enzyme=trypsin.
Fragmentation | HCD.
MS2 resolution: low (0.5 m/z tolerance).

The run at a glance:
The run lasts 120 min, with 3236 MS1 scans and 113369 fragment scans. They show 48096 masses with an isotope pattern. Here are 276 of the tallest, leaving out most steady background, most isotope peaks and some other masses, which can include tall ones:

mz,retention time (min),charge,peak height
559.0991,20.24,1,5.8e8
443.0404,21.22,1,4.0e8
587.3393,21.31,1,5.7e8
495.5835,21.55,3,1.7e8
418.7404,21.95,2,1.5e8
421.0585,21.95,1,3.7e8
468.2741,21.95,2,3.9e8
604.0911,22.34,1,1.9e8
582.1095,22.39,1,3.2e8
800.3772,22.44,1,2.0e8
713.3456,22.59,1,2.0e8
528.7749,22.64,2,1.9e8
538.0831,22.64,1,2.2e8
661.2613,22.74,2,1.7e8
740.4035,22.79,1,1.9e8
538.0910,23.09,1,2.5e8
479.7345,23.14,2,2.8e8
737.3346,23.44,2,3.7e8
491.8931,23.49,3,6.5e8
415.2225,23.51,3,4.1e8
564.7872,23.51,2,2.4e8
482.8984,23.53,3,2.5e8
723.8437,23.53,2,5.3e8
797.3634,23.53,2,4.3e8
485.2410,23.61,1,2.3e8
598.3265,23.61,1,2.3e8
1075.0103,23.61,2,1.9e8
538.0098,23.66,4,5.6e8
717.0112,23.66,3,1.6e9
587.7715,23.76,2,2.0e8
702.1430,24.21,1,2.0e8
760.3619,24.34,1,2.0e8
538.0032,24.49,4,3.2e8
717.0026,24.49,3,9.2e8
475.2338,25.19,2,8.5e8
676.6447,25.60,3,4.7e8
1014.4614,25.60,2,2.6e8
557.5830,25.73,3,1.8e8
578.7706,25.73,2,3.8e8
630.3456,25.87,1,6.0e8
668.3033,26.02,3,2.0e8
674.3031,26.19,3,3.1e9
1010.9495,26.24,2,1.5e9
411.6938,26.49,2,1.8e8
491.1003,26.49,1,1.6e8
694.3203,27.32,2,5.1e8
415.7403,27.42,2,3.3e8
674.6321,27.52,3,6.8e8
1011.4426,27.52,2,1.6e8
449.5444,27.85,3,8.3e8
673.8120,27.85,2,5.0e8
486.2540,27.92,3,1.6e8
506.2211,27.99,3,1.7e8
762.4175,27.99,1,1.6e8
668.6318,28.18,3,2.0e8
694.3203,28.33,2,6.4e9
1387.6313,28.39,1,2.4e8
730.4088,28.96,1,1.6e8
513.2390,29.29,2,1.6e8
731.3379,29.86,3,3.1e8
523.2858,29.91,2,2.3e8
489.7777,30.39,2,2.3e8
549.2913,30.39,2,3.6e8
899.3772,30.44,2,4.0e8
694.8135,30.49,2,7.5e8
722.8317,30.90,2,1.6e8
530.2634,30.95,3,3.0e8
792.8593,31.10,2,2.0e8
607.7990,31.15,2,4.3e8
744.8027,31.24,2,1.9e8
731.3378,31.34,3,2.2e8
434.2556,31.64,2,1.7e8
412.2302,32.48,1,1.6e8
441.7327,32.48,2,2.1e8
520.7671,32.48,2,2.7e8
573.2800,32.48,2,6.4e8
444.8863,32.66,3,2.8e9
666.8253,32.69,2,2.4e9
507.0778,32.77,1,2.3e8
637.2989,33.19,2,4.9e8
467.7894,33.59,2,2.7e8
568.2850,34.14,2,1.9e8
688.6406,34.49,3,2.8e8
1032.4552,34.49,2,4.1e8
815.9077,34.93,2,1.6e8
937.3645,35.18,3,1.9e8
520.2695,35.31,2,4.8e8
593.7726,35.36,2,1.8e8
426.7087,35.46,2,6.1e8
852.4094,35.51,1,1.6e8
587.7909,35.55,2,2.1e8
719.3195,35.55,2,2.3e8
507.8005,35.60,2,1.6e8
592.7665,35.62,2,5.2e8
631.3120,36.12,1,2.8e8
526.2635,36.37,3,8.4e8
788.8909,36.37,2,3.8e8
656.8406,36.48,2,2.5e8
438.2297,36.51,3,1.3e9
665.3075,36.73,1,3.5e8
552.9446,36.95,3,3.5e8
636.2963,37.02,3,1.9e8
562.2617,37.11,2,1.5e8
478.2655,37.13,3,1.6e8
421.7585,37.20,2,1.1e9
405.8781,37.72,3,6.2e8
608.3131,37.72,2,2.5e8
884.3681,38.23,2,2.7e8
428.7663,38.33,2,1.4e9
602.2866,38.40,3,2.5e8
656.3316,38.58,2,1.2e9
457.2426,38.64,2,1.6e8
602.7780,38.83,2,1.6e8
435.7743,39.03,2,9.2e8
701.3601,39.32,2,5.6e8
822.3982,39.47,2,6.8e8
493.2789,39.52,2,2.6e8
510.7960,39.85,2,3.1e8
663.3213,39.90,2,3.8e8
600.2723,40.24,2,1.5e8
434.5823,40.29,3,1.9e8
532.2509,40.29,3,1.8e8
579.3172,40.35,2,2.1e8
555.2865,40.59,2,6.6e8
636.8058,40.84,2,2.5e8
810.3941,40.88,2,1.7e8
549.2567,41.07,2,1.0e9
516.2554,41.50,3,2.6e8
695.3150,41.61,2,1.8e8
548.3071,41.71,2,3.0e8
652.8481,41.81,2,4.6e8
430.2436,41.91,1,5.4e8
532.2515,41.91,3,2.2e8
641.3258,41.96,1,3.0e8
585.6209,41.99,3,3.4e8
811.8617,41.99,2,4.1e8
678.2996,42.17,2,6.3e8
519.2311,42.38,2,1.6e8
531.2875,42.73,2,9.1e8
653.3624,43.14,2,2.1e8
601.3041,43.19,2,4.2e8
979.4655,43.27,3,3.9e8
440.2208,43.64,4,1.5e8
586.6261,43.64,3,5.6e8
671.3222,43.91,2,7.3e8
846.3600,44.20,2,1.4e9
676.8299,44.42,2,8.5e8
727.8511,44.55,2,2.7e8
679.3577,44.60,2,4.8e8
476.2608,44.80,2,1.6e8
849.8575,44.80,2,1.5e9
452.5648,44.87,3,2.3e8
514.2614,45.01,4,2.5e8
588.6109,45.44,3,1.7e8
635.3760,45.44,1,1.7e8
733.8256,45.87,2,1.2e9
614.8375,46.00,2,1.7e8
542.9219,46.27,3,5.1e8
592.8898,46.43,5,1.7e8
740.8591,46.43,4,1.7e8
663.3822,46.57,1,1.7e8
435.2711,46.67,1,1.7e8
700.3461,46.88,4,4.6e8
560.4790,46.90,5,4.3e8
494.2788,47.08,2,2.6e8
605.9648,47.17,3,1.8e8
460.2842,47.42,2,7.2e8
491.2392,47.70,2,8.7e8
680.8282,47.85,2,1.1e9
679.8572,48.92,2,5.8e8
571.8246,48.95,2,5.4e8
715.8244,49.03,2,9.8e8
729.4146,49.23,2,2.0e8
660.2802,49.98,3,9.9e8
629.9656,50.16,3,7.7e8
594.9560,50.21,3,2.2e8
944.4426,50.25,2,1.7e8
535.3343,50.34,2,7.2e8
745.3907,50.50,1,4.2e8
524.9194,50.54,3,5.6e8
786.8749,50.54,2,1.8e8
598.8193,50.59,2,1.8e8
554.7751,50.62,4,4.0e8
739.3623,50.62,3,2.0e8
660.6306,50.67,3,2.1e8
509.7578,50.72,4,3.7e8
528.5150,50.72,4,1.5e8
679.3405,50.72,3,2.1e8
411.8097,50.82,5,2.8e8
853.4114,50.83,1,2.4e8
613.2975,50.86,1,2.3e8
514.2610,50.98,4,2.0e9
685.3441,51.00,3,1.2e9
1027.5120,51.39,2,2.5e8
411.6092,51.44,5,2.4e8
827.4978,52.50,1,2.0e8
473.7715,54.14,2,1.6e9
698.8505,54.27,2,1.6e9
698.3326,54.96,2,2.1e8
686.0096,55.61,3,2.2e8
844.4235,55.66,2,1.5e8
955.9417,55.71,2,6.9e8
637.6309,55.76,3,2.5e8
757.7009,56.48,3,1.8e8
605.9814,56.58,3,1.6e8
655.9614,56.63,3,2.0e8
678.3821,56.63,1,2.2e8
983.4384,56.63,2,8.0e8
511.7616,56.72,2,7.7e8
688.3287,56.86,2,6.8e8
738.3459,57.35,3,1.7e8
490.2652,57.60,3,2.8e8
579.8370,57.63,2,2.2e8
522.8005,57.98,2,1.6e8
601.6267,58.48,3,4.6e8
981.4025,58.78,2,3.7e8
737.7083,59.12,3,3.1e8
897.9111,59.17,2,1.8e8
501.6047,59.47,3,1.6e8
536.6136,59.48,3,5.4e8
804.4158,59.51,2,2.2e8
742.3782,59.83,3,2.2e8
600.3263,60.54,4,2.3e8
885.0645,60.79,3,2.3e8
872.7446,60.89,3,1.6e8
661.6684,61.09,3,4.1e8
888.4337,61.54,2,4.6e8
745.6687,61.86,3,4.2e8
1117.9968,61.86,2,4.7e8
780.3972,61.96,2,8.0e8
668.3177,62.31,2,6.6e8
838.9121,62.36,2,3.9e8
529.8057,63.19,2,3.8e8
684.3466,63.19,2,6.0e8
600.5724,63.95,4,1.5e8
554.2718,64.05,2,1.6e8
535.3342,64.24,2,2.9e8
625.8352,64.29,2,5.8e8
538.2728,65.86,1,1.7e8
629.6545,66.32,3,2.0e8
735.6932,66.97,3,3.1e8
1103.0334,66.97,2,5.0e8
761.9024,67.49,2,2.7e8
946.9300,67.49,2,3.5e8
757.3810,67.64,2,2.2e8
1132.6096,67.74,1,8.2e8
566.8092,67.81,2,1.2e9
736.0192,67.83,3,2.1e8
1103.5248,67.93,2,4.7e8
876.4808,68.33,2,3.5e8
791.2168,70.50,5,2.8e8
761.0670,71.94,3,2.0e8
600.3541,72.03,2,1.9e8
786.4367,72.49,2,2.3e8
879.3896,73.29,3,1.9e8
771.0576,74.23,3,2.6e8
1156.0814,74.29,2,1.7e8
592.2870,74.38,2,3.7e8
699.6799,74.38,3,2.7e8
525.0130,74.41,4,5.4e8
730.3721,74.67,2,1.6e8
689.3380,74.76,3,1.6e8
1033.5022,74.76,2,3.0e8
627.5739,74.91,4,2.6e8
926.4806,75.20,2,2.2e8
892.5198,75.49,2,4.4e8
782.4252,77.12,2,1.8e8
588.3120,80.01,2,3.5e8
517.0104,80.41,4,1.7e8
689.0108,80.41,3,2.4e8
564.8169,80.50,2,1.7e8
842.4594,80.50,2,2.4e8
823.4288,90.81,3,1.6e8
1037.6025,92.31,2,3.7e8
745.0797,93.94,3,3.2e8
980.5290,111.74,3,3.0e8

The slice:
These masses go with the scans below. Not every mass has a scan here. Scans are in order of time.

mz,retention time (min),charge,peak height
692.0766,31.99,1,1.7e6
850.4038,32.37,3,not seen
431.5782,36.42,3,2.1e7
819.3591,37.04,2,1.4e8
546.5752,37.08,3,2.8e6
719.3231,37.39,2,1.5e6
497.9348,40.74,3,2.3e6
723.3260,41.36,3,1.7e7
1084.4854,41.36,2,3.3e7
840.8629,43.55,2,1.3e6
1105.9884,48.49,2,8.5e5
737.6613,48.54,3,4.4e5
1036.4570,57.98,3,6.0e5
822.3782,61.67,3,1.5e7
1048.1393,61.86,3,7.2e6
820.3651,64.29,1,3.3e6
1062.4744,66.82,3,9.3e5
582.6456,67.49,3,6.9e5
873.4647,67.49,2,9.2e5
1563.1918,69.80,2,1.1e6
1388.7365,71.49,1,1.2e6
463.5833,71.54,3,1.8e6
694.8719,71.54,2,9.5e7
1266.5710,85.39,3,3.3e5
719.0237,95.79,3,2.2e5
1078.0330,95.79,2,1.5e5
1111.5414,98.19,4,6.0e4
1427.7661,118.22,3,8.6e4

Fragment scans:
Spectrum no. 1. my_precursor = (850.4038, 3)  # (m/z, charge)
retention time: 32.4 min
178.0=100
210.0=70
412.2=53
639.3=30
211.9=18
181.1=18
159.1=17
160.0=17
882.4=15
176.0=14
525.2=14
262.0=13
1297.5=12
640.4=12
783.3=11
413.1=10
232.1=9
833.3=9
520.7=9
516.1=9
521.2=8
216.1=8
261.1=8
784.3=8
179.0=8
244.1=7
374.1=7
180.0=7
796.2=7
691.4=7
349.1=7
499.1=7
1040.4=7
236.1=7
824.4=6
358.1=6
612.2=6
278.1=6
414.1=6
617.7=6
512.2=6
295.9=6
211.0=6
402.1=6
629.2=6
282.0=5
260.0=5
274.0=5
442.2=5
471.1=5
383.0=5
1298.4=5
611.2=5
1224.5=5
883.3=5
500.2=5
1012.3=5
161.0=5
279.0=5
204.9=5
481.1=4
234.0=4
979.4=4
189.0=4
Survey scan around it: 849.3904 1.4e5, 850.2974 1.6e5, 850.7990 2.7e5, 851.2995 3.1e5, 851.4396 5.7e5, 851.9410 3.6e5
Suggested sequence: AERPVETPVATTPTSTDSTSGDSSR [favoured, 75%]
Peaks accounted for: {"244.1": "y2-H2O", "261.1": "y5^2", "262.0": "y2", "349.1": "y3", "521.2": "y5", "525.2": "a5", "783.3": "b7", "796.2": "y8", "979.4": "b9", "1012.3": "y10", "1297.5": "y13", "1298.4": "y13 M+1"}

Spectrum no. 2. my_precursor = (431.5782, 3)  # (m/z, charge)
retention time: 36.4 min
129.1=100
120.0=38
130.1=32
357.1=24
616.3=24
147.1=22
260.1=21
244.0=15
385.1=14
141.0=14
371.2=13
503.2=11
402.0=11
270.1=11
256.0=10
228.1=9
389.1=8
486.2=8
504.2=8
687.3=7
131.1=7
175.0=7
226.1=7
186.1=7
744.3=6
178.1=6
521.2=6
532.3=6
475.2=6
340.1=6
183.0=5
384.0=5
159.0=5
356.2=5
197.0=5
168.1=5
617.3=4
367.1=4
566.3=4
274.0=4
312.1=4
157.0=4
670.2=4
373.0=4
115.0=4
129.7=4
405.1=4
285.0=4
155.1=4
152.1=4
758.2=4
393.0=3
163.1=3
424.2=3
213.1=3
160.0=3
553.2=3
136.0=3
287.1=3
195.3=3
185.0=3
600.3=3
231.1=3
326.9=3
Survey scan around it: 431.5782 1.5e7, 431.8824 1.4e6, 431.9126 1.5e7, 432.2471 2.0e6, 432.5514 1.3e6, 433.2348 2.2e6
Suggested sequence: KGTDFKLNELK [secure, 99%]
Peaks accounted for: {"120.0": "imm F", "129.1": "y1-H2O", "147.1": "y1", "186.1": "b2", "260.1": "y2", "270.1": "b3-NH3", "287.1": "b3", "371.2": "y3-H2O", "385.1": "b4-NH3", "389.1": "y3", "402.0": "b4", "503.2": "y4", "616.3": "y5", "617.3": "y5 M+1", "744.3": "y6"}

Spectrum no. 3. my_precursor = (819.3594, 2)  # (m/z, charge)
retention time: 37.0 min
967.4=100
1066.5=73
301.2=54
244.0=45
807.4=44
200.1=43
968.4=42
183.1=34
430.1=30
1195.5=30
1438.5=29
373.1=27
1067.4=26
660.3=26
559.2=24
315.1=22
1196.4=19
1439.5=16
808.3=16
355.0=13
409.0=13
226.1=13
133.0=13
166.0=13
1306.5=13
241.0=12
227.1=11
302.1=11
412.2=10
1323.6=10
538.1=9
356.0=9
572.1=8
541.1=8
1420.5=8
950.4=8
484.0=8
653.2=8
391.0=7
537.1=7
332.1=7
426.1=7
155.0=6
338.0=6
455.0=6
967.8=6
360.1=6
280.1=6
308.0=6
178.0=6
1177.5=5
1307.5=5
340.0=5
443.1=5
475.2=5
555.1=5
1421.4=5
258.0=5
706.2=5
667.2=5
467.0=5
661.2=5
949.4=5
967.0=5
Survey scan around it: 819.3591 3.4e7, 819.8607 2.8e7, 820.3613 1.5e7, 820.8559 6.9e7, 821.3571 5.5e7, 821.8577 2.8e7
Suggested sequence: AQDQEVC(+57.02)FTEEGPK [secure, 99%]
Peaks accounted for: {"183.1": "b2-NH3", "200.1": "b2", "226.1": "y2-H2O", "244.0": "y2", "301.2": "y3", "315.1": "b3", "412.2": "y4-H2O", "426.1": "b4-NH3", "430.1": "y4", "443.1": "b4", "475.2": "y8-H2O^2", "541.1": "y5-H2O", "555.1": "b5-NH3", "559.2": "y5", "572.1": "b5", "653.2": "b6-H2O", "660.3": "y6", "661.2": "y6 M+1", "807.4": "y7", "808.3": "y7 M+1", "949.4": "y8-H2O", "967.4": "y8", "1066.5": "y9", "1067.4": "y9 M+1", "1177.5": "y10-H2O", "1195.5": "y10", "1196.4": "y10 M+1", "1306.5": "y11-NH3", "1307.5": "y11-NH3 M+1", "1323.6": "y11", "1420.5": "y12-H2O", "1438.5": "y12", "1439.5": "y12 M+1"}

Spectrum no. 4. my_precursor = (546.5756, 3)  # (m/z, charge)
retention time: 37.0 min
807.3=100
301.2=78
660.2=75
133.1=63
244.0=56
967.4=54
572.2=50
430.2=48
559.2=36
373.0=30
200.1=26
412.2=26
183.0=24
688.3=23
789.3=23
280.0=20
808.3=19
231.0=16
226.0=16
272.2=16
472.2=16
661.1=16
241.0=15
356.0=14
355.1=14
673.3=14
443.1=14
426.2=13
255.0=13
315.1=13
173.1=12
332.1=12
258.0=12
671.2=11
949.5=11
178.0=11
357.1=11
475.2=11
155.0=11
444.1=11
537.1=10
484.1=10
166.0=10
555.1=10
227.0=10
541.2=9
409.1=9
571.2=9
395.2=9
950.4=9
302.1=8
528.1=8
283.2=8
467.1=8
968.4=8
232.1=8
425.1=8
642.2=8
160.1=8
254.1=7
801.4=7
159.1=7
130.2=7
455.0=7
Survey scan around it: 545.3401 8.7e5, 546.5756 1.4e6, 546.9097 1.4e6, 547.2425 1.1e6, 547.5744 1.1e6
Same neutral mass as scan 3, in a different charge state and at about the same time. The peaks in common include scan 3's b5, y2, y3, y4, y5, y6, y7 and y8.
Suggested sequence: AQDQEVC(+57.02)FTEEGPK [secure, 99%]
Peaks accounted for: {"130.2": "y1-NH3", "183.0": "b2-NH3", "200.1": "b2", "244.0": "y2", "301.2": "y3", "315.1": "b3", "412.2": "y4-H2O", "425.1": "b4-H2O", "426.2": "b4-NH3", "430.2": "y4", "443.1": "b4", "484.1": "y8^2", "559.2": "y5", "572.2": "b5", "642.2": "y6-H2O", "660.2": "y6", "661.1": "y6 M+1", "671.2": "b6", "807.3": "y7", "808.3": "y7 M+1", "967.4": "y8", "968.4": "y8 M+1"}

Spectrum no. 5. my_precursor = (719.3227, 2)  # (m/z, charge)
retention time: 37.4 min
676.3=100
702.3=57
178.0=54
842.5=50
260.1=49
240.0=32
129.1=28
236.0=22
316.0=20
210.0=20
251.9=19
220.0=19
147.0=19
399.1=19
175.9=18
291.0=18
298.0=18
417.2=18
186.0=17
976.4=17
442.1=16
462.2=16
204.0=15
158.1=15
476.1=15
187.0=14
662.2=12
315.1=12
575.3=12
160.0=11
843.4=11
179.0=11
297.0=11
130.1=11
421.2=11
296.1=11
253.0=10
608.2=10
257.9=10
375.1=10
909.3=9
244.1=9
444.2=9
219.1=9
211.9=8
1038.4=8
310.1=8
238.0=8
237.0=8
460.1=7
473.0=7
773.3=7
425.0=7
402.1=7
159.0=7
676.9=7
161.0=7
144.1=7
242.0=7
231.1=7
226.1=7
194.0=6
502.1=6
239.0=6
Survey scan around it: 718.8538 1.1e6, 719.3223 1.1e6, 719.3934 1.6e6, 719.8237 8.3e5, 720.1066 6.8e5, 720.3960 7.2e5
Suggested sequence: ADQFANEWGQSGK [secure, 99%]
Peaks accounted for: {"129.1": "y1-H2O", "147.0": "y1", "186.0": "y2-H2O", "204.0": "y2", "291.0": "y3", "297.0": "b3-H2O", "298.0": "b3-NH3", "315.1": "b3", "402.1": "y4-NH3", "444.2": "b4-H2O or y8-H2O^2", "462.2": "b4", "476.1": "y5", "662.2": "y6", "773.3": "y7-H2O", "976.4": "y9"}

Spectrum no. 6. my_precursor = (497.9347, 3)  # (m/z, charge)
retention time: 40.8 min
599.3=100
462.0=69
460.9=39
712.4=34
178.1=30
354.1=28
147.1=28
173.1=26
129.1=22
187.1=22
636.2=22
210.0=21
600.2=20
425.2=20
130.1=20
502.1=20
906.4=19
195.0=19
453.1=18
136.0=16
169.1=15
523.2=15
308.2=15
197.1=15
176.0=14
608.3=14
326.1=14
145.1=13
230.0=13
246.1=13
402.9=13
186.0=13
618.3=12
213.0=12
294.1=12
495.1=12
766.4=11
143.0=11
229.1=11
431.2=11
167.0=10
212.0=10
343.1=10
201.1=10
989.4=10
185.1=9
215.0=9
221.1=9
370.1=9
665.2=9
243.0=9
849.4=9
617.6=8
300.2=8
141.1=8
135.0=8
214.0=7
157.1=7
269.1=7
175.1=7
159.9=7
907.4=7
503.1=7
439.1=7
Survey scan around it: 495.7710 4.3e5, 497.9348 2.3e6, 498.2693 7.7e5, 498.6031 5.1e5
Suggested sequence: GSLDNVGHLPAGGAVK [secure, 99%]
Peaks accounted for: {"145.1": "b2", "147.1": "y1", "230.0": "a3", "246.1": "y2", "300.2": "y3-NH3 or y7^2", "425.2": "y9^2", "431.2": "y5", "502.1": "y6", "599.3": "y7", "600.2": "y7 M+1", "618.3": "y13^2", "712.4": "y8", "849.4": "y9", "906.4": "y10", "907.4": "y10 M+1"}

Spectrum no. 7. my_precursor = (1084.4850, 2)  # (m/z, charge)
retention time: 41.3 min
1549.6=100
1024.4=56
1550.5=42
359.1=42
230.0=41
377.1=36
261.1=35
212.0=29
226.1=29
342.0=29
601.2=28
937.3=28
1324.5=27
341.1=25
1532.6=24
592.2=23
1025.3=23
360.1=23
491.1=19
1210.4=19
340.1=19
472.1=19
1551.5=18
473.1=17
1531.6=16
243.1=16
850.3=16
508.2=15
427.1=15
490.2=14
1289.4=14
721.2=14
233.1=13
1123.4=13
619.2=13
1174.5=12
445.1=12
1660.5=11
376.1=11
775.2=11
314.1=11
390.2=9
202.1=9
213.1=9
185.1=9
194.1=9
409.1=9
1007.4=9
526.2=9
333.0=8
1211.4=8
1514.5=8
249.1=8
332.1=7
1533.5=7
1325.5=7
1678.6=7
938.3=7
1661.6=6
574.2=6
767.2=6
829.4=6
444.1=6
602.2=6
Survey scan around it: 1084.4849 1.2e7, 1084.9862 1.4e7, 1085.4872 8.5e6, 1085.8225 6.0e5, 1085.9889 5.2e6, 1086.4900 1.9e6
Suggested sequence: QTFLEPQNSVSSEETDDNK [secure, 99%]
Peaks accounted for: {"202.1": "a2", "212.0": "b2-H2O", "230.0": "b2", "243.1": "y2-H2O", "261.1": "y2", "359.1": "b3-H2O", "376.1": "y3", "377.1": "b3", "472.1": "b4-H2O", "490.2": "b4", "491.1": "y4", "574.2": "y5-H2O", "592.2": "y5", "601.2": "b5-H2O", "619.2": "b5", "721.2": "y6", "775.2": "y14^2", "850.3": "y7", "937.3": "y8", "938.3": "y8 M+1", "1007.4": "y9-NH3", "1024.4": "y9", "1025.3": "y9 M+1", "1123.4": "y10", "1210.4": "y11", "1211.4": "y11 M+1", "1324.5": "y12", "1325.5": "y12 M+1", "1531.6": "y14-H2O", "1532.6": "y14-NH3", "1533.5": "y14-NH3 M+1", "1549.6": "y14", "1550.5": "y14 M+1", "1660.5": "y15-H2O or b15-NH3", "1678.6": "y15"}

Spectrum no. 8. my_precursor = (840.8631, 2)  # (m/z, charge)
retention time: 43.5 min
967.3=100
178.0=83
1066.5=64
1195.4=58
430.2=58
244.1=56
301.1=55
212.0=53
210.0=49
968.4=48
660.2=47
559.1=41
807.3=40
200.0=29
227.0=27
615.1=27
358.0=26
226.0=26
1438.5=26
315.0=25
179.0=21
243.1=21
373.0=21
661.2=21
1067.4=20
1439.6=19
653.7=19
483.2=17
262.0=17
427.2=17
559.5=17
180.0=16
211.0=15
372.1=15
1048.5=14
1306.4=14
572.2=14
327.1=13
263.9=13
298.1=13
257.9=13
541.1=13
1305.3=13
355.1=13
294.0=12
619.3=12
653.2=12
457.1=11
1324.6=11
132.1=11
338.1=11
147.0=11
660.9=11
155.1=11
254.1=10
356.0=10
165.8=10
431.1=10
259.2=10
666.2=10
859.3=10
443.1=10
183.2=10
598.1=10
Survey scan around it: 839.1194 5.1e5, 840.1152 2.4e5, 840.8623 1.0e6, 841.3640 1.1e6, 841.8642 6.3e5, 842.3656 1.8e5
Compared with scan 4, the neutral mass is about 43.01 Da heavier. Shared peaks include scan 4's y2, y3, y4, y5, y6, y7 and y8. Moved by the same mass: that scan's b2 to 243.1, b3 to 358.0, b5 to 615.1.
Suggested sequence: (+43.01)-AQDQEVC(+57.02)FTEEGPK [favoured, 75%]
Peaks accounted for: {"147.0": "y1", "226.0": "b2-NH3 or y2-H2O", "227.0": "y2-NH3", "243.1": "b2", "244.1": "y2", "301.1": "y3", "358.0": "b3", "430.2": "y4", "431.1": "y4 M+1", "541.1": "y5-H2O", "559.1": "y5", "598.1": "b5-NH3", "615.1": "b5", "660.2": "y6", "807.3": "y7", "967.3": "y8", "968.4": "y8 M+1", "1066.5": "y9", "1067.4": "y9 M+1", "1195.4": "y10", "1438.5": "y12", "1439.6": "y12 M+1"}

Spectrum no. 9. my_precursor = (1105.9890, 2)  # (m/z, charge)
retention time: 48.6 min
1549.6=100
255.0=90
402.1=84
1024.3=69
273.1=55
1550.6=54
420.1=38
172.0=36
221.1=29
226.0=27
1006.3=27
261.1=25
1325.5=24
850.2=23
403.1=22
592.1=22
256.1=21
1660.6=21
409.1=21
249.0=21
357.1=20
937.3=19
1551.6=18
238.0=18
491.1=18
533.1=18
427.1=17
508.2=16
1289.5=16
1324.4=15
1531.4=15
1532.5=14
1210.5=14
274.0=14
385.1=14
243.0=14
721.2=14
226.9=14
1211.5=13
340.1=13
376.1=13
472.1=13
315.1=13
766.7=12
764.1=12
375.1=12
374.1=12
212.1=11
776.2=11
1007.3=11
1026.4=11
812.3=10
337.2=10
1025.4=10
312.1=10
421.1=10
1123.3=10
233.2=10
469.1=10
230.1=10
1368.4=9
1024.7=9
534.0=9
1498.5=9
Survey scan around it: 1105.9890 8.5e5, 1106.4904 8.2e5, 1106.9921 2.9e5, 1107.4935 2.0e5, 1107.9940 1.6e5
Compared with scan 7, this peptide measures about 43.01 Da heavier. Shared peaks include scan 7's y6, y7, y8, y9, y10, y11, y12 and y14. Shifted by that mass: that scan's b2 to 273.1, b3 to 420.1, b4 to 533.1.
Suggested sequence: (+43.01)-QTFLEPQNSVSSEETDDNK [probable, 90%]
Peaks accounted for: {"172.0": "b1", "243.0": "y2-H2O", "255.0": "b2-H2O", "261.1": "y2", "273.1": "b2", "376.1": "y3", "402.1": "b3-H2O", "420.1": "b3", "421.1": "b3 M+1", "491.1": "y4", "533.1": "b4", "592.1": "y5", "721.2": "y6", "850.2": "y7", "937.3": "y8", "1006.3": "y9-H2O", "1024.3": "y9", "1123.3": "y10", "1210.5": "y11", "1211.5": "y11 M+1", "1324.4": "y12", "1549.6": "y14", "1550.6": "y14 M+1", "1660.6": "y15-H2O"}

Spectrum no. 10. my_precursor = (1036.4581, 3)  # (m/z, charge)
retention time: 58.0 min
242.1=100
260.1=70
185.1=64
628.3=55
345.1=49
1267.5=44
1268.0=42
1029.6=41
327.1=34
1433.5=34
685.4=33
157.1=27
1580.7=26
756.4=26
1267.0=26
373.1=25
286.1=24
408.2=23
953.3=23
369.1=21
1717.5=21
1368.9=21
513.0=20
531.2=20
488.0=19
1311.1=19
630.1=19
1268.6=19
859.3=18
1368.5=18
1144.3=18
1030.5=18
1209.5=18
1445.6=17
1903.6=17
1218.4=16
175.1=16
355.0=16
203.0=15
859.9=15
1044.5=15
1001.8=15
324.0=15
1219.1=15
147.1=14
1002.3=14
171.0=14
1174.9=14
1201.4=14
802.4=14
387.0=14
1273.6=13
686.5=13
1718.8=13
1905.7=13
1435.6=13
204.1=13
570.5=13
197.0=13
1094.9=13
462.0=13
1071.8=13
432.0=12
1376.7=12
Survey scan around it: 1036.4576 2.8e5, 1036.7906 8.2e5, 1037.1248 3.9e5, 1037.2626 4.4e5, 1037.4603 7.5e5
Suggested sequence: DSGIDSPSC(+57.02)SVVGEHFC(+57.02)EDSGEAGPGTIIK [secure, 99%]
Peaks accounted for: {"147.1": "y1", "175.1": "a2", "185.1": "b2-H2O", "203.0": "b2", "242.1": "y2-H2O or b3-H2O", "260.1": "y2 or b3", "345.1": "a4", "373.1": "b4 or y3", "488.0": "b5", "531.2": "y5", "628.3": "y6", "685.4": "y7", "686.5": "y7 M+1", "756.4": "y8", "859.3": "y16^2", "1001.8": "y19^2", "1029.6": "y11", "1030.5": "y11 M+1", "1094.9": "y21^2", "1144.3": "y12", "1174.9": "y22^2", "1209.5": "y23-H2O^2", "1218.4": "y23^2", "1267.5": "y24^2", "1273.6": "y13", "1368.5": "b27^2 or y26^2", "1433.5": "y14", "1580.7": "y15", "1717.5": "y16", "1903.6": "y18"}

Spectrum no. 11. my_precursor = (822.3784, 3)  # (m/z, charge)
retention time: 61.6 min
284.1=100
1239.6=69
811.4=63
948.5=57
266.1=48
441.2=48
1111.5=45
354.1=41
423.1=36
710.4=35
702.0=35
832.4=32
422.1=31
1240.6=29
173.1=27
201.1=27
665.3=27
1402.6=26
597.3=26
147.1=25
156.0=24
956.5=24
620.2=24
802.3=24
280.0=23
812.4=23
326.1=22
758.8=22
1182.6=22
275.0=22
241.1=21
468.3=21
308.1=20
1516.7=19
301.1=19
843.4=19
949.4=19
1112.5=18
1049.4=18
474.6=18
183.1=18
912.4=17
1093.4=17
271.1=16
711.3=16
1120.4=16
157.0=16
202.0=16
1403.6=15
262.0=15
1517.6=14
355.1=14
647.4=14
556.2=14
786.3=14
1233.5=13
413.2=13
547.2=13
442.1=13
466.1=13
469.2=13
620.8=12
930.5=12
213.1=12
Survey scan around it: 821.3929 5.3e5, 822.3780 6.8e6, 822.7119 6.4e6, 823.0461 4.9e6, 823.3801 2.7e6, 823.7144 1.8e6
Suggested sequence: (-17.03)-QELSSNC(+57.02)FNYGAYHTLEAIHK [secure, 99%]
Peaks accounted for: {"147.1": "y1", "213.1": "a2", "241.1": "b2", "266.1": "y2-H2O", "284.1": "y2", "326.1": "a3", "354.1": "b3", "355.1": "b3 M+1", "413.2": "a4", "423.1": "b4-H2O", "441.2": "b4", "442.1": "b4 M+1", "468.3": "y4", "597.3": "y5", "620.2": "y11^2", "702.0": "y12^2", "710.4": "y6", "711.3": "y6 M+1", "758.8": "y13^2", "802.3": "b7", "811.4": "y7", "812.4": "y7 M+1", "832.4": "y14^2", "912.4": "y15^2", "930.5": "y8-H2O", "948.5": "y8", "1111.5": "y9", "1112.5": "y9 M+1", "1182.6": "y10", "1239.6": "y11", "1240.6": "y11 M+1", "1402.6": "y12", "1403.6": "y12 M+1", "1516.7": "y13"}

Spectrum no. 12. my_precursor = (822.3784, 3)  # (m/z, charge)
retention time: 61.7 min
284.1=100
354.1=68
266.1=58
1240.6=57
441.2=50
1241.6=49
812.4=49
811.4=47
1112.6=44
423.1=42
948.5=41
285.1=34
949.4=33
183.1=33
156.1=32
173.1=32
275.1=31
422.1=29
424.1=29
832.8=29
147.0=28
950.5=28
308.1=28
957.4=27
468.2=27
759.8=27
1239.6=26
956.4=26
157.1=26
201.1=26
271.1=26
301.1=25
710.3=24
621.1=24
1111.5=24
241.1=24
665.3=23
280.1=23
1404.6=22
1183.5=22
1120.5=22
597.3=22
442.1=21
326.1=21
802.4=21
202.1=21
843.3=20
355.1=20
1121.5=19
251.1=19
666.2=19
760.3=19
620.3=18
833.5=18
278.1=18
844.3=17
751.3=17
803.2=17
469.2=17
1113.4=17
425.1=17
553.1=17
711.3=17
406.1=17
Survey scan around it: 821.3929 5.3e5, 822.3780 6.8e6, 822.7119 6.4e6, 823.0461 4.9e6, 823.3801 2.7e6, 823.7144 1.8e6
Same precursor as scan 11 and at about the same time. Shared peaks include that scan's y5, y6, y7, y8, y9, y11, y11^2 and y14^2.
Suggested sequence: (-17.03)-QELSSNC(+57.02)FNYGAYHTLEAIHK [secure, 99%]
Peaks accounted for: {"147.0": "y1", "241.1": "b2", "266.1": "y2-H2O", "284.1": "y2", "326.1": "a3", "354.1": "b3", "355.1": "b3 M+1", "423.1": "b4-H2O", "441.2": "b4", "468.2": "y4", "597.3": "y5", "620.3": "y11^2", "710.3": "y6", "802.4": "b7", "811.4": "y7", "832.8": "y14^2", "948.5": "y8", "1111.5": "y9", "1239.6": "y11"}

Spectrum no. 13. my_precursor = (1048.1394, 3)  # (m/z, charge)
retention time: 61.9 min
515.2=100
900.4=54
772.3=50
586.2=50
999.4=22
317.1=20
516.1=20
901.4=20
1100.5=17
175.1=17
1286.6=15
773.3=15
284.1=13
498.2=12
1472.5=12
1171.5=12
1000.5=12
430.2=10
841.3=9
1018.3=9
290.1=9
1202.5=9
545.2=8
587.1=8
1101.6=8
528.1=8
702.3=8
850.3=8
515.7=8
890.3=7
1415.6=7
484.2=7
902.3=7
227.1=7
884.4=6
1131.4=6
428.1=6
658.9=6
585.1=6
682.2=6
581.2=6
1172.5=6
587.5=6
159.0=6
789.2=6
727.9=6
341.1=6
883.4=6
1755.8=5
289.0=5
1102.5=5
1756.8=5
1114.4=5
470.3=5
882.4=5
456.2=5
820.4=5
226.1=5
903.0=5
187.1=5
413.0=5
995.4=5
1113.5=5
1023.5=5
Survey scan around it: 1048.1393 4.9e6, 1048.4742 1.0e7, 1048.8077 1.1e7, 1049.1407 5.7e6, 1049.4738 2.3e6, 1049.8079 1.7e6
Suggested sequence: C(+57.02)GVLDDETQLAGGAGPEGEDATVQWAPQDR [secure, 99%]
Peaks accounted for: {"159.0": "imm W", "175.1": "y1", "289.0": "a3", "290.1": "y2", "317.1": "b3", "430.2": "b4", "498.2": "y4-NH3", "515.2": "y4", "545.2": "b5", "586.2": "y5", "587.1": "y5 M+1", "772.3": "y6", "773.3": "y6 M+1", "789.2": "b7", "841.3": "y15-NH3^2 or y15-H2O^2", "850.3": "y15^2", "882.4": "y7-H2O", "883.4": "y7-NH3", "890.3": "b8", "900.4": "y7", "901.4": "y7 M+1", "999.4": "y8", "1000.5": "y8 M+1", "1018.3": "b9", "1100.5": "y9", "1101.6": "y9 M+1", "1114.4": "b10-NH3", "1131.4": "b10", "1171.5": "y10", "1172.5": "y10 M+1", "1202.5": "b11", "1286.6": "y11", "1415.6": "y12", "1472.5": "y13", "1755.8": "y16", "1756.8": "y16 M+1"}

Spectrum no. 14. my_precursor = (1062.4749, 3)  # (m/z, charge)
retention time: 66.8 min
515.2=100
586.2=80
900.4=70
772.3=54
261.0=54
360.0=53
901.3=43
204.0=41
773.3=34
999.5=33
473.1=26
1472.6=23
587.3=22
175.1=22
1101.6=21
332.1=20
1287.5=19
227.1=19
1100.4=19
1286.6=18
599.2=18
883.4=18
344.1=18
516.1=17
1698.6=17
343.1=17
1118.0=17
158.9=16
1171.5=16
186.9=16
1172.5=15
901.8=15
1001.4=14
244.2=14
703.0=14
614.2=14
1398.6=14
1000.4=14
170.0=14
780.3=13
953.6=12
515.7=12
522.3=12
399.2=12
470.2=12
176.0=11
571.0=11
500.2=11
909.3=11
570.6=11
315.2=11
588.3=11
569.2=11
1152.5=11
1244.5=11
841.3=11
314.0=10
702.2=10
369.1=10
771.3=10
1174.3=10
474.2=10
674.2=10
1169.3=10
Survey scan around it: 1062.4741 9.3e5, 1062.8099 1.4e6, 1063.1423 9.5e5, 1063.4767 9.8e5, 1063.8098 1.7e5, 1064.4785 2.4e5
Against scan 13, the neutral mass is about 43.01 Da heavier. Recurring here: that scan's y5, y6, y7, y8, y9, y10, y11 and y13. Shifted by that mass: scan 13's b3 to 360.0, b4 to 473.1, b10 to 1174.3.
Suggested sequence: (+43.01)-C(+57.02)GVLDDETQLAGGAGPEGEDATVQWAPQDR [probable, 90%]
Peaks accounted for: {"158.9": "imm W", "175.1": "y1", "204.0": "b1", "261.0": "b2", "332.1": "a3", "360.0": "b3", "473.1": "b4", "474.2": "b4 M+1", "500.2": "y8^2", "515.2": "y4", "569.2": "y5-NH3", "586.2": "y5", "587.3": "y5 M+1", "772.3": "y6", "773.3": "y6 M+1", "883.4": "y7-NH3", "900.4": "y7", "901.3": "y7 M+1", "999.5": "y8", "1000.4": "y8 M+1", "1100.4": "y9", "1118.0": "y22-H2O^2", "1171.5": "y10", "1174.3": "b10", "1286.6": "y11", "1398.6": "y12-NH3", "1472.6": "y13", "1698.6": "y15"}

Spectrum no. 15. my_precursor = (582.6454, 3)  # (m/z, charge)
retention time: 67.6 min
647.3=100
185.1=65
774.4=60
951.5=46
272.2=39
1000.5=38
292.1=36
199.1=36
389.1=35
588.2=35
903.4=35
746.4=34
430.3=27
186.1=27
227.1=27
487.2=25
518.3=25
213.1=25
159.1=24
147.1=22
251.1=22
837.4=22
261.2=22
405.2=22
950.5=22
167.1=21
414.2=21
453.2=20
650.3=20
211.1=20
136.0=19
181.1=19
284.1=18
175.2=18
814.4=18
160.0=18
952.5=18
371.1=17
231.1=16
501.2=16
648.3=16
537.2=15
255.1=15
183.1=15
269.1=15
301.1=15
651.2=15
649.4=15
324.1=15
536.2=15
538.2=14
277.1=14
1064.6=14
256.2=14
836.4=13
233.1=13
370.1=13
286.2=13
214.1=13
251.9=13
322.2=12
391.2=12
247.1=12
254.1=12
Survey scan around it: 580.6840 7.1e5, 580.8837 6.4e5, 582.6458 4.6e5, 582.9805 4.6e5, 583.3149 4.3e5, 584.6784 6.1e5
Suggested sequence: GHPILEVPESVTGPWK [secure, 99%]
Peaks accounted for: {"147.1": "y1", "159.1": "imm W", "167.1": "a2 or y2^2", "292.1": "b3", "405.2": "b4", "430.3": "y3", "487.2": "y4", "501.2": "y9^2 or b5-NH3", "518.3": "b5", "588.2": "y5", "647.3": "b6", "648.3": "b6 M+1", "746.4": "b7", "774.4": "y7", "903.4": "y8", "1000.5": "y9"}

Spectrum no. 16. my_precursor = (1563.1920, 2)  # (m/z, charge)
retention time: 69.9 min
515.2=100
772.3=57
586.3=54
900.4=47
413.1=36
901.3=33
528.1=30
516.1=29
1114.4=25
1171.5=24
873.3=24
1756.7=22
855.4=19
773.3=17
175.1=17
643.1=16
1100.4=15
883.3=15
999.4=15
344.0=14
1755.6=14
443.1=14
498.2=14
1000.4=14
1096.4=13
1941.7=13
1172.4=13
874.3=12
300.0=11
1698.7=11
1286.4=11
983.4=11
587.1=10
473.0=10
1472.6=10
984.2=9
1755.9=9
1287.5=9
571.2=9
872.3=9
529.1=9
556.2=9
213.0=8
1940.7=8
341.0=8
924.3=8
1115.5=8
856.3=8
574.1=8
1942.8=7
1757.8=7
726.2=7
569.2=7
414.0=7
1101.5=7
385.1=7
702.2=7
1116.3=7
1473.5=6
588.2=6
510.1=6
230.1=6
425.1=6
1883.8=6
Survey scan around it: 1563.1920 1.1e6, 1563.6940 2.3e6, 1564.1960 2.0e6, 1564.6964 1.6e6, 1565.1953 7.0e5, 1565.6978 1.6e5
Against scan 13, the neutral mass is about 17.03 Da lighter. Shared peaks include scan 13's y5, y7, y8, y9, y10, y11, y13 and y16. Shifted by that mass: scan 13's b3 to 300.0, b4 to 413.1, b5 to 528.1, b8 to 873.3, b10 to 1114.4.
Suggested sequence: C(+39.99)GVLDDETQLAGGAGPEGEDATVQWAPQDR [favoured, 70%]
Peaks accounted for: {"175.1": "y1", "300.0": "b3", "385.1": "a4", "413.1": "b4", "414.0": "b4 M+1", "498.2": "y4-NH3", "510.1": "b5-H2O", "515.2": "y4", "516.1": "y4 M+1", "528.1": "b5", "529.1": "b5 M+1", "569.2": "y5-NH3", "586.3": "y5", "587.1": "y5 M+1", "643.1": "b6", "772.3": "b7 or y6", "855.4": "b8-H2O", "856.3": "b8-H2O M+1", "873.3": "b8", "874.3": "b8 M+1", "883.3": "y7-NH3", "900.4": "y7", "901.3": "y7 M+1", "983.4": "b9-H2O", "999.4": "y8", "1096.4": "b10-H2O", "1100.4": "y9", "1101.5": "y9 M+1", "1114.4": "b10", "1115.5": "b10 M+1", "1171.5": "y10", "1172.4": "y10 M+1", "1286.4": "y11", "1287.5": "y11 M+1", "1472.6": "y13", "1473.5": "y13 M+1", "1698.7": "y15", "1755.9": "y16", "1883.8": "y18", "1940.7": "y19"}

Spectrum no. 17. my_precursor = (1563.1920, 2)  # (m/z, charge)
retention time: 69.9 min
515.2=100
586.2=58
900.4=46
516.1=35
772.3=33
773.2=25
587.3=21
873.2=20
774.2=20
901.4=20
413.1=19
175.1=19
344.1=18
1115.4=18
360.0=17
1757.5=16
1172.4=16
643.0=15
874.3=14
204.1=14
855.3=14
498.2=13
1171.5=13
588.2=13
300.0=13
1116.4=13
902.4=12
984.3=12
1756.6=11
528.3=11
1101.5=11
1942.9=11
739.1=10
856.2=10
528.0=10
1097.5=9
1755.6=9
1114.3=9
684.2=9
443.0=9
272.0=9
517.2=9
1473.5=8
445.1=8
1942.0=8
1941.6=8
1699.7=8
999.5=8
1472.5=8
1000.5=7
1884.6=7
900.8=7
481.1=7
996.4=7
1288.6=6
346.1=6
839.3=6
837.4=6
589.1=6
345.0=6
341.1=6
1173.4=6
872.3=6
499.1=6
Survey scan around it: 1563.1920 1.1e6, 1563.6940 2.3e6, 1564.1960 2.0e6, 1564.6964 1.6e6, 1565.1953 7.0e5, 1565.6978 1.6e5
Relative to scan 13, the neutral mass is about 17.03 Da lighter. Shared peaks include scan 13's y1, y4, y5, y6, y7, y8, y10 and y13. Shifted by that mass: scan 13's b3 to 300.0, b4 to 413.1, b5 to 528.3, b8 to 873.2, b10 to 1114.3.
Suggested sequence: C(+39.99)GVLDDETQLAGGAGPEGEDATVQWAPQDR [favoured, 70%]
Peaks accounted for: {"175.1": "y1", "272.0": "a3 or y2-H2O", "300.0": "b3", "413.1": "b4", "498.2": "y4-NH3", "499.1": "y4-NH3 M+1", "515.2": "y4", "516.1": "y4 M+1", "528.3": "b5", "586.2": "y5", "587.3": "y5 M+1", "643.0": "b6", "772.3": "y6", "855.3": "b8-H2O", "873.2": "b8", "874.3": "b8 M+1", "900.4": "y7", "984.3": "b9-NH3", "999.5": "y8", "1097.5": "b10-NH3", "1114.3": "b10", "1171.5": "y10", "1472.5": "y13", "1473.5": "y13 M+1"}

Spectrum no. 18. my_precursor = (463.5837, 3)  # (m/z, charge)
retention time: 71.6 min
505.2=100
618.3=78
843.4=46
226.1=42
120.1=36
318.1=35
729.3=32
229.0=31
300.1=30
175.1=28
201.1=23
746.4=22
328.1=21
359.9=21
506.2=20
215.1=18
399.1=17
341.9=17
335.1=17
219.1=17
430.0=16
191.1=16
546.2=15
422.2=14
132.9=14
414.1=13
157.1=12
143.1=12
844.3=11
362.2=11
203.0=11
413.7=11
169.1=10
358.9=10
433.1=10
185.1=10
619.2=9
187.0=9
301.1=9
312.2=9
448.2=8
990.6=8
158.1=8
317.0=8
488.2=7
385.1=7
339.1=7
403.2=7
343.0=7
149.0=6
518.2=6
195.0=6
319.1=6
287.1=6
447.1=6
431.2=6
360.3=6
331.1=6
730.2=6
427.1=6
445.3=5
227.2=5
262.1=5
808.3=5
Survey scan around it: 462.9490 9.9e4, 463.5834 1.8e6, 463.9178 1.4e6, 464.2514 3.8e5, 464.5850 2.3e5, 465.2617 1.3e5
Suggested sequence: VDIAFPQLGLC(+57.02)R [secure, 99%]
Peaks accounted for: {"120.1": "imm F", "157.1": "y1-H2O", "175.1": "y1", "187.0": "a2", "215.1": "b2", "300.1": "a3", "317.0": "y2-H2O", "318.1": "y2-NH3", "328.1": "b3", "335.1": "y2", "399.1": "b4", "422.2": "y7^2", "448.2": "y3", "488.2": "y4-NH3", "505.2": "y4", "506.2": "y4 M+1", "518.2": "a5", "546.2": "b5", "618.3": "y5", "619.2": "y5 M+1", "729.3": "y6-NH3", "730.2": "y6-NH3 M+1", "746.4": "y6", "843.4": "y7", "844.3": "y7 M+1", "990.6": "y8"}

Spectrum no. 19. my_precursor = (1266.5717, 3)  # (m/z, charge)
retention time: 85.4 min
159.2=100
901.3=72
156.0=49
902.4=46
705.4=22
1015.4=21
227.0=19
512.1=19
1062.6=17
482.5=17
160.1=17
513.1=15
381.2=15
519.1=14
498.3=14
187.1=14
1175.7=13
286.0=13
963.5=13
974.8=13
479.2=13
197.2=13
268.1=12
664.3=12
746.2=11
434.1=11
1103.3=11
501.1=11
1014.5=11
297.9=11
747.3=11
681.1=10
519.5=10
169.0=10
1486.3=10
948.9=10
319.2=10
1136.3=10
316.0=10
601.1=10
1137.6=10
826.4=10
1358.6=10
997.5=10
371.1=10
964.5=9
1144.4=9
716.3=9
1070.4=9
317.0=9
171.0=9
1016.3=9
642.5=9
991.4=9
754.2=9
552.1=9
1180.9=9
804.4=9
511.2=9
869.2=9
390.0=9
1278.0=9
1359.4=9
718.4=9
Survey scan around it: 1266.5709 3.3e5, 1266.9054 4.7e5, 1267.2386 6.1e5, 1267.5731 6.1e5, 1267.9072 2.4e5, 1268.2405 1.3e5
Suggested sequence: GAWPSTLLSVQHVIDC(+57.02)GDAGSC(+57.02)EGGNDLPVWEYAH [probable, 90%]
Peaks accounted for: {"156.0": "y1", "159.2": "imm W", "227.0": "y2", "390.0": "y3", "519.1": "y4", "705.4": "y5", "804.4": "y6", "826.4": "b8", "901.3": "y7", "902.4": "y7 M+1", "1014.5": "y8", "1278.0": "b25^2", "1358.6": "b13-H2O", "1359.4": "b13-H2O M+1"}

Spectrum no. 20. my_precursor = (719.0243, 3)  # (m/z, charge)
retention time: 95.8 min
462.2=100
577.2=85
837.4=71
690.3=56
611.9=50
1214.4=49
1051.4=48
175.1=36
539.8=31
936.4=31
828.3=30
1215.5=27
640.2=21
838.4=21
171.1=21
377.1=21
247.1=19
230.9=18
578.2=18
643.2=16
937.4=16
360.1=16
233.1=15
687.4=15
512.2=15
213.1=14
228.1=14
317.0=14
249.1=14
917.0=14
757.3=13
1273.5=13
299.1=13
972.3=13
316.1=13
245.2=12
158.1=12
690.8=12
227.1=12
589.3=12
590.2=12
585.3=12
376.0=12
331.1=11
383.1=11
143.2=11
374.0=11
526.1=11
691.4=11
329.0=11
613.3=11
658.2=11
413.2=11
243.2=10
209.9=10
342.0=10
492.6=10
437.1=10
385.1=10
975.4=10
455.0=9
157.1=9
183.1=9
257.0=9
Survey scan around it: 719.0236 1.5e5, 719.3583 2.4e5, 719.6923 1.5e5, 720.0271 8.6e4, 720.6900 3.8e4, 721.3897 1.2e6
Suggested sequence: AVETELNALYDVFLDASER [secure, 99%]
Peaks accounted for: {"157.1": "y1-H2O", "171.1": "b2", "175.1": "y1", "383.1": "b4-H2O", "462.2": "y4", "512.2": "b5-H2O", "526.1": "y9^2", "577.2": "y5", "578.2": "y5 M+1", "643.2": "b6", "690.3": "y6", "757.3": "b7", "828.3": "b8", "837.4": "y7", "838.4": "y7 M+1", "936.4": "y8", "937.4": "y8 M+1", "1051.4": "y9", "1214.4": "y10", "1215.5": "y10 M+1"}

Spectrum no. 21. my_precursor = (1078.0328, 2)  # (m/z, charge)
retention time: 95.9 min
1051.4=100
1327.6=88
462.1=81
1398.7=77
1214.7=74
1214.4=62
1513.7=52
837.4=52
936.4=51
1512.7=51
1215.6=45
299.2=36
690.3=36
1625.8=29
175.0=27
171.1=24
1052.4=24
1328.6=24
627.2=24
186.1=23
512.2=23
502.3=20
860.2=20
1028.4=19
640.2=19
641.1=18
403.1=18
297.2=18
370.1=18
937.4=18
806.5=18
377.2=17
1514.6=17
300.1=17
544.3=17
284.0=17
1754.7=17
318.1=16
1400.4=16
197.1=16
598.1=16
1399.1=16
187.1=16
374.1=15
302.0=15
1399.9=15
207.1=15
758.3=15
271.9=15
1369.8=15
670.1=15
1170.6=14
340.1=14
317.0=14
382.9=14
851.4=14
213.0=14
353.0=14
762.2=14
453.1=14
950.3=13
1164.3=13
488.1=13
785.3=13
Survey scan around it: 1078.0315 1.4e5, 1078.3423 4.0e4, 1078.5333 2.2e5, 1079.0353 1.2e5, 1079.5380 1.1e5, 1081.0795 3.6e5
Same neutral mass as scan 20, in a different charge state and at about the same time. Shared peaks include scan 20's b2, y1, y4, y6, y7, y8, y9 and y10.
Suggested sequence: AVETELNALYDVFLDASER [secure, 99%]
Peaks accounted for: {"171.1": "b2", "175.0": "y1", "300.1": "b3", "374.1": "y3-NH3", "462.1": "y4", "512.2": "b5-H2O", "690.3": "y6", "837.4": "y7", "936.4": "y8", "937.4": "y8 M+1", "1051.4": "y9", "1052.4": "y9 M+1", "1214.7": "y10", "1215.6": "y10 M+1", "1327.6": "y11", "1328.6": "y11 M+1", "1398.7": "y12", "1512.7": "y13", "1513.7": "y13 M+1", "1625.8": "y14", "1754.7": "y15"}

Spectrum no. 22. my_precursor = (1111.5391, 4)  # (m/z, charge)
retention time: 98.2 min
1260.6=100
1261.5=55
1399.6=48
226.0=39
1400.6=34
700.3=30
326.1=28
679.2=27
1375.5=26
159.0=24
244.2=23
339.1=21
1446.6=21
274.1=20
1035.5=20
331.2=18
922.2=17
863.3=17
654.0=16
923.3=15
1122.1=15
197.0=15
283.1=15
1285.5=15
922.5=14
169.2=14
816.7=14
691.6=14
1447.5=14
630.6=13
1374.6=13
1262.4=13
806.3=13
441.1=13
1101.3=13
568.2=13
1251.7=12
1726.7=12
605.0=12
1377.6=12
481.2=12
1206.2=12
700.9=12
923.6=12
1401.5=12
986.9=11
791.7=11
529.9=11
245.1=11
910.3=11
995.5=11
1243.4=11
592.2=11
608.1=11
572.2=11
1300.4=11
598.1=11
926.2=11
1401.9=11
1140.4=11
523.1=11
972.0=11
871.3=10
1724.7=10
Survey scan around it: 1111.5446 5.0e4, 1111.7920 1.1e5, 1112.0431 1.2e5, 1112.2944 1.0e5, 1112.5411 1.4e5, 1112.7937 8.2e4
Suggested sequence: VGWLVEWHDYNPVEYTAVSVLAGPQWADPQINESNFSPK [probable, 90%]
Peaks accounted for: {"159.0": "imm W", "226.0": "y2-H2O", "244.2": "y2", "331.2": "y3", "592.2": "y5", "679.2": "y6", "700.3": "b11^2", "863.3": "b14^2", "922.5": "y8", "1035.5": "y9", "1260.6": "y11", "1261.5": "y11 M+1", "1285.5": "b10", "1375.5": "y12", "1399.6": "b11", "1400.6": "b11 M+1", "1446.6": "y13", "1447.5": "y13 M+1", "1724.7": "b14"}

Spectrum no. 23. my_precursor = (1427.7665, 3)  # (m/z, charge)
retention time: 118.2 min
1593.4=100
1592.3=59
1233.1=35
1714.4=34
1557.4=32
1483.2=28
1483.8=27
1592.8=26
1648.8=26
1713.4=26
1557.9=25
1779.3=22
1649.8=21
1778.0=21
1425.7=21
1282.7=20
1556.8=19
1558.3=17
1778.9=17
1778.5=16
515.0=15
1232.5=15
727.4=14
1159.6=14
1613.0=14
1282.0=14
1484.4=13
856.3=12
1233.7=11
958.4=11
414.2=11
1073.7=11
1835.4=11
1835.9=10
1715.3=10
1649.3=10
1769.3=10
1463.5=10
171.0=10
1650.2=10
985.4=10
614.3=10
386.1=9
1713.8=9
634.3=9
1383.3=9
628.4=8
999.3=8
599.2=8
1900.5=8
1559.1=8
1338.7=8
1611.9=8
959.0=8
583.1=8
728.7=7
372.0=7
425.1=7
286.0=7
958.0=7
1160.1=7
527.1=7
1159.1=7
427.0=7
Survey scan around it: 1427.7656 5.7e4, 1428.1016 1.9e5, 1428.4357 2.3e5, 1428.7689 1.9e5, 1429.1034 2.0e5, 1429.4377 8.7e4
Suggested sequence: VADQAELEEIAFDSSLVFTATEFRPAPLQAVLPGLLGPLR [probable, 90%]
Peaks accounted for: {"171.0": "b2", "286.0": "b3", "414.2": "b4", "425.1": "y4-NH3", "614.3": "b6", "727.4": "b7", "856.3": "b8", "958.0": "y18^2", "985.4": "b9", "1159.6": "y22^2", "1233.1": "y23^2", "1282.7": "y24^2", "1338.7": "y25^2", "1425.7": "y27^2", "1483.2": "y28^2", "1556.8": "y29^2", "1592.3": "y30^2", "1611.9": "y16", "1648.8": "y31^2", "1713.4": "y32^2", "1778.0": "y33^2", "1779.3": "b33^2"}

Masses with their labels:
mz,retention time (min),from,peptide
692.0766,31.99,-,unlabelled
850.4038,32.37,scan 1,AERPVETPVATTPTSTDSTSGDSSR (uncertain)
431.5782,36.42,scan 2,KGTDFKLNELK
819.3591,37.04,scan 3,AQDQEVC(+57.02)FTEEGPK
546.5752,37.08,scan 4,AQDQEVC(+57.02)FTEEGPK
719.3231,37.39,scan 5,ADQFANEWGQSGK
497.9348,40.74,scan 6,GSLDNVGHLPAGGAVK
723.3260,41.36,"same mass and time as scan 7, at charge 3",QTFLEPQNSVSSEETDDNK
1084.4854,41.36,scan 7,QTFLEPQNSVSSEETDDNK
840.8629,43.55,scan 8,(+43.01)-AQDQEVC(+57.02)FTEEGPK (uncertain)
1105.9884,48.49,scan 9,(+43.01)-QTFLEPQNSVSSEETDDNK
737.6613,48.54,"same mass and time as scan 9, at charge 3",(+43.01)-QTFLEPQNSVSSEETDDNK
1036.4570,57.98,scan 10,DSGIDSPSC(+57.02)SVVGEHFC(+57.02)EDSGEAGPGTIIK
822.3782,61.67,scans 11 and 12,(-17.03)-QELSSNC(+57.02)FNYGAYHTLEAIHK
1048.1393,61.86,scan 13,C(+57.02)GVLDDETQLAGGAGPEGEDATVQWAPQDR
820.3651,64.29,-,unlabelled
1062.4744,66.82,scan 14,(+43.01)-C(+57.02)GVLDDETQLAGGAGPEGEDATVQWAPQDR
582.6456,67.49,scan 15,GHPILEVPESVTGPWK
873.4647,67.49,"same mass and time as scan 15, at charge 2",GHPILEVPESVTGPWK
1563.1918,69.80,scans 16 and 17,C(+39.99)GVLDDETQLAGGAGPEGEDATVQWAPQDR (uncertain)
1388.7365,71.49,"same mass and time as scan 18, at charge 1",VDIAFPQLGLC(+57.02)R
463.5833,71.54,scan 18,VDIAFPQLGLC(+57.02)R
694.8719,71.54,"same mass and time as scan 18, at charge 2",VDIAFPQLGLC(+57.02)R
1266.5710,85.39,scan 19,GAWPSTLLSVQHVIDC(+57.02)GDAGSC(+57.02)EGGNDLPVWEYAH
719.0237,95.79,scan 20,AVETELNALYDVFLDASER
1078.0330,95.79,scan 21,AVETELNALYDVFLDASER
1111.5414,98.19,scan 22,VGWLVEWHDYNPVEYTAVSVLAGPQWADPQINESNFSPK
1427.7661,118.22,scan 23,VADQAELEEIAFDSSLVFTATEFRPAPLQAVLPGLLGPLR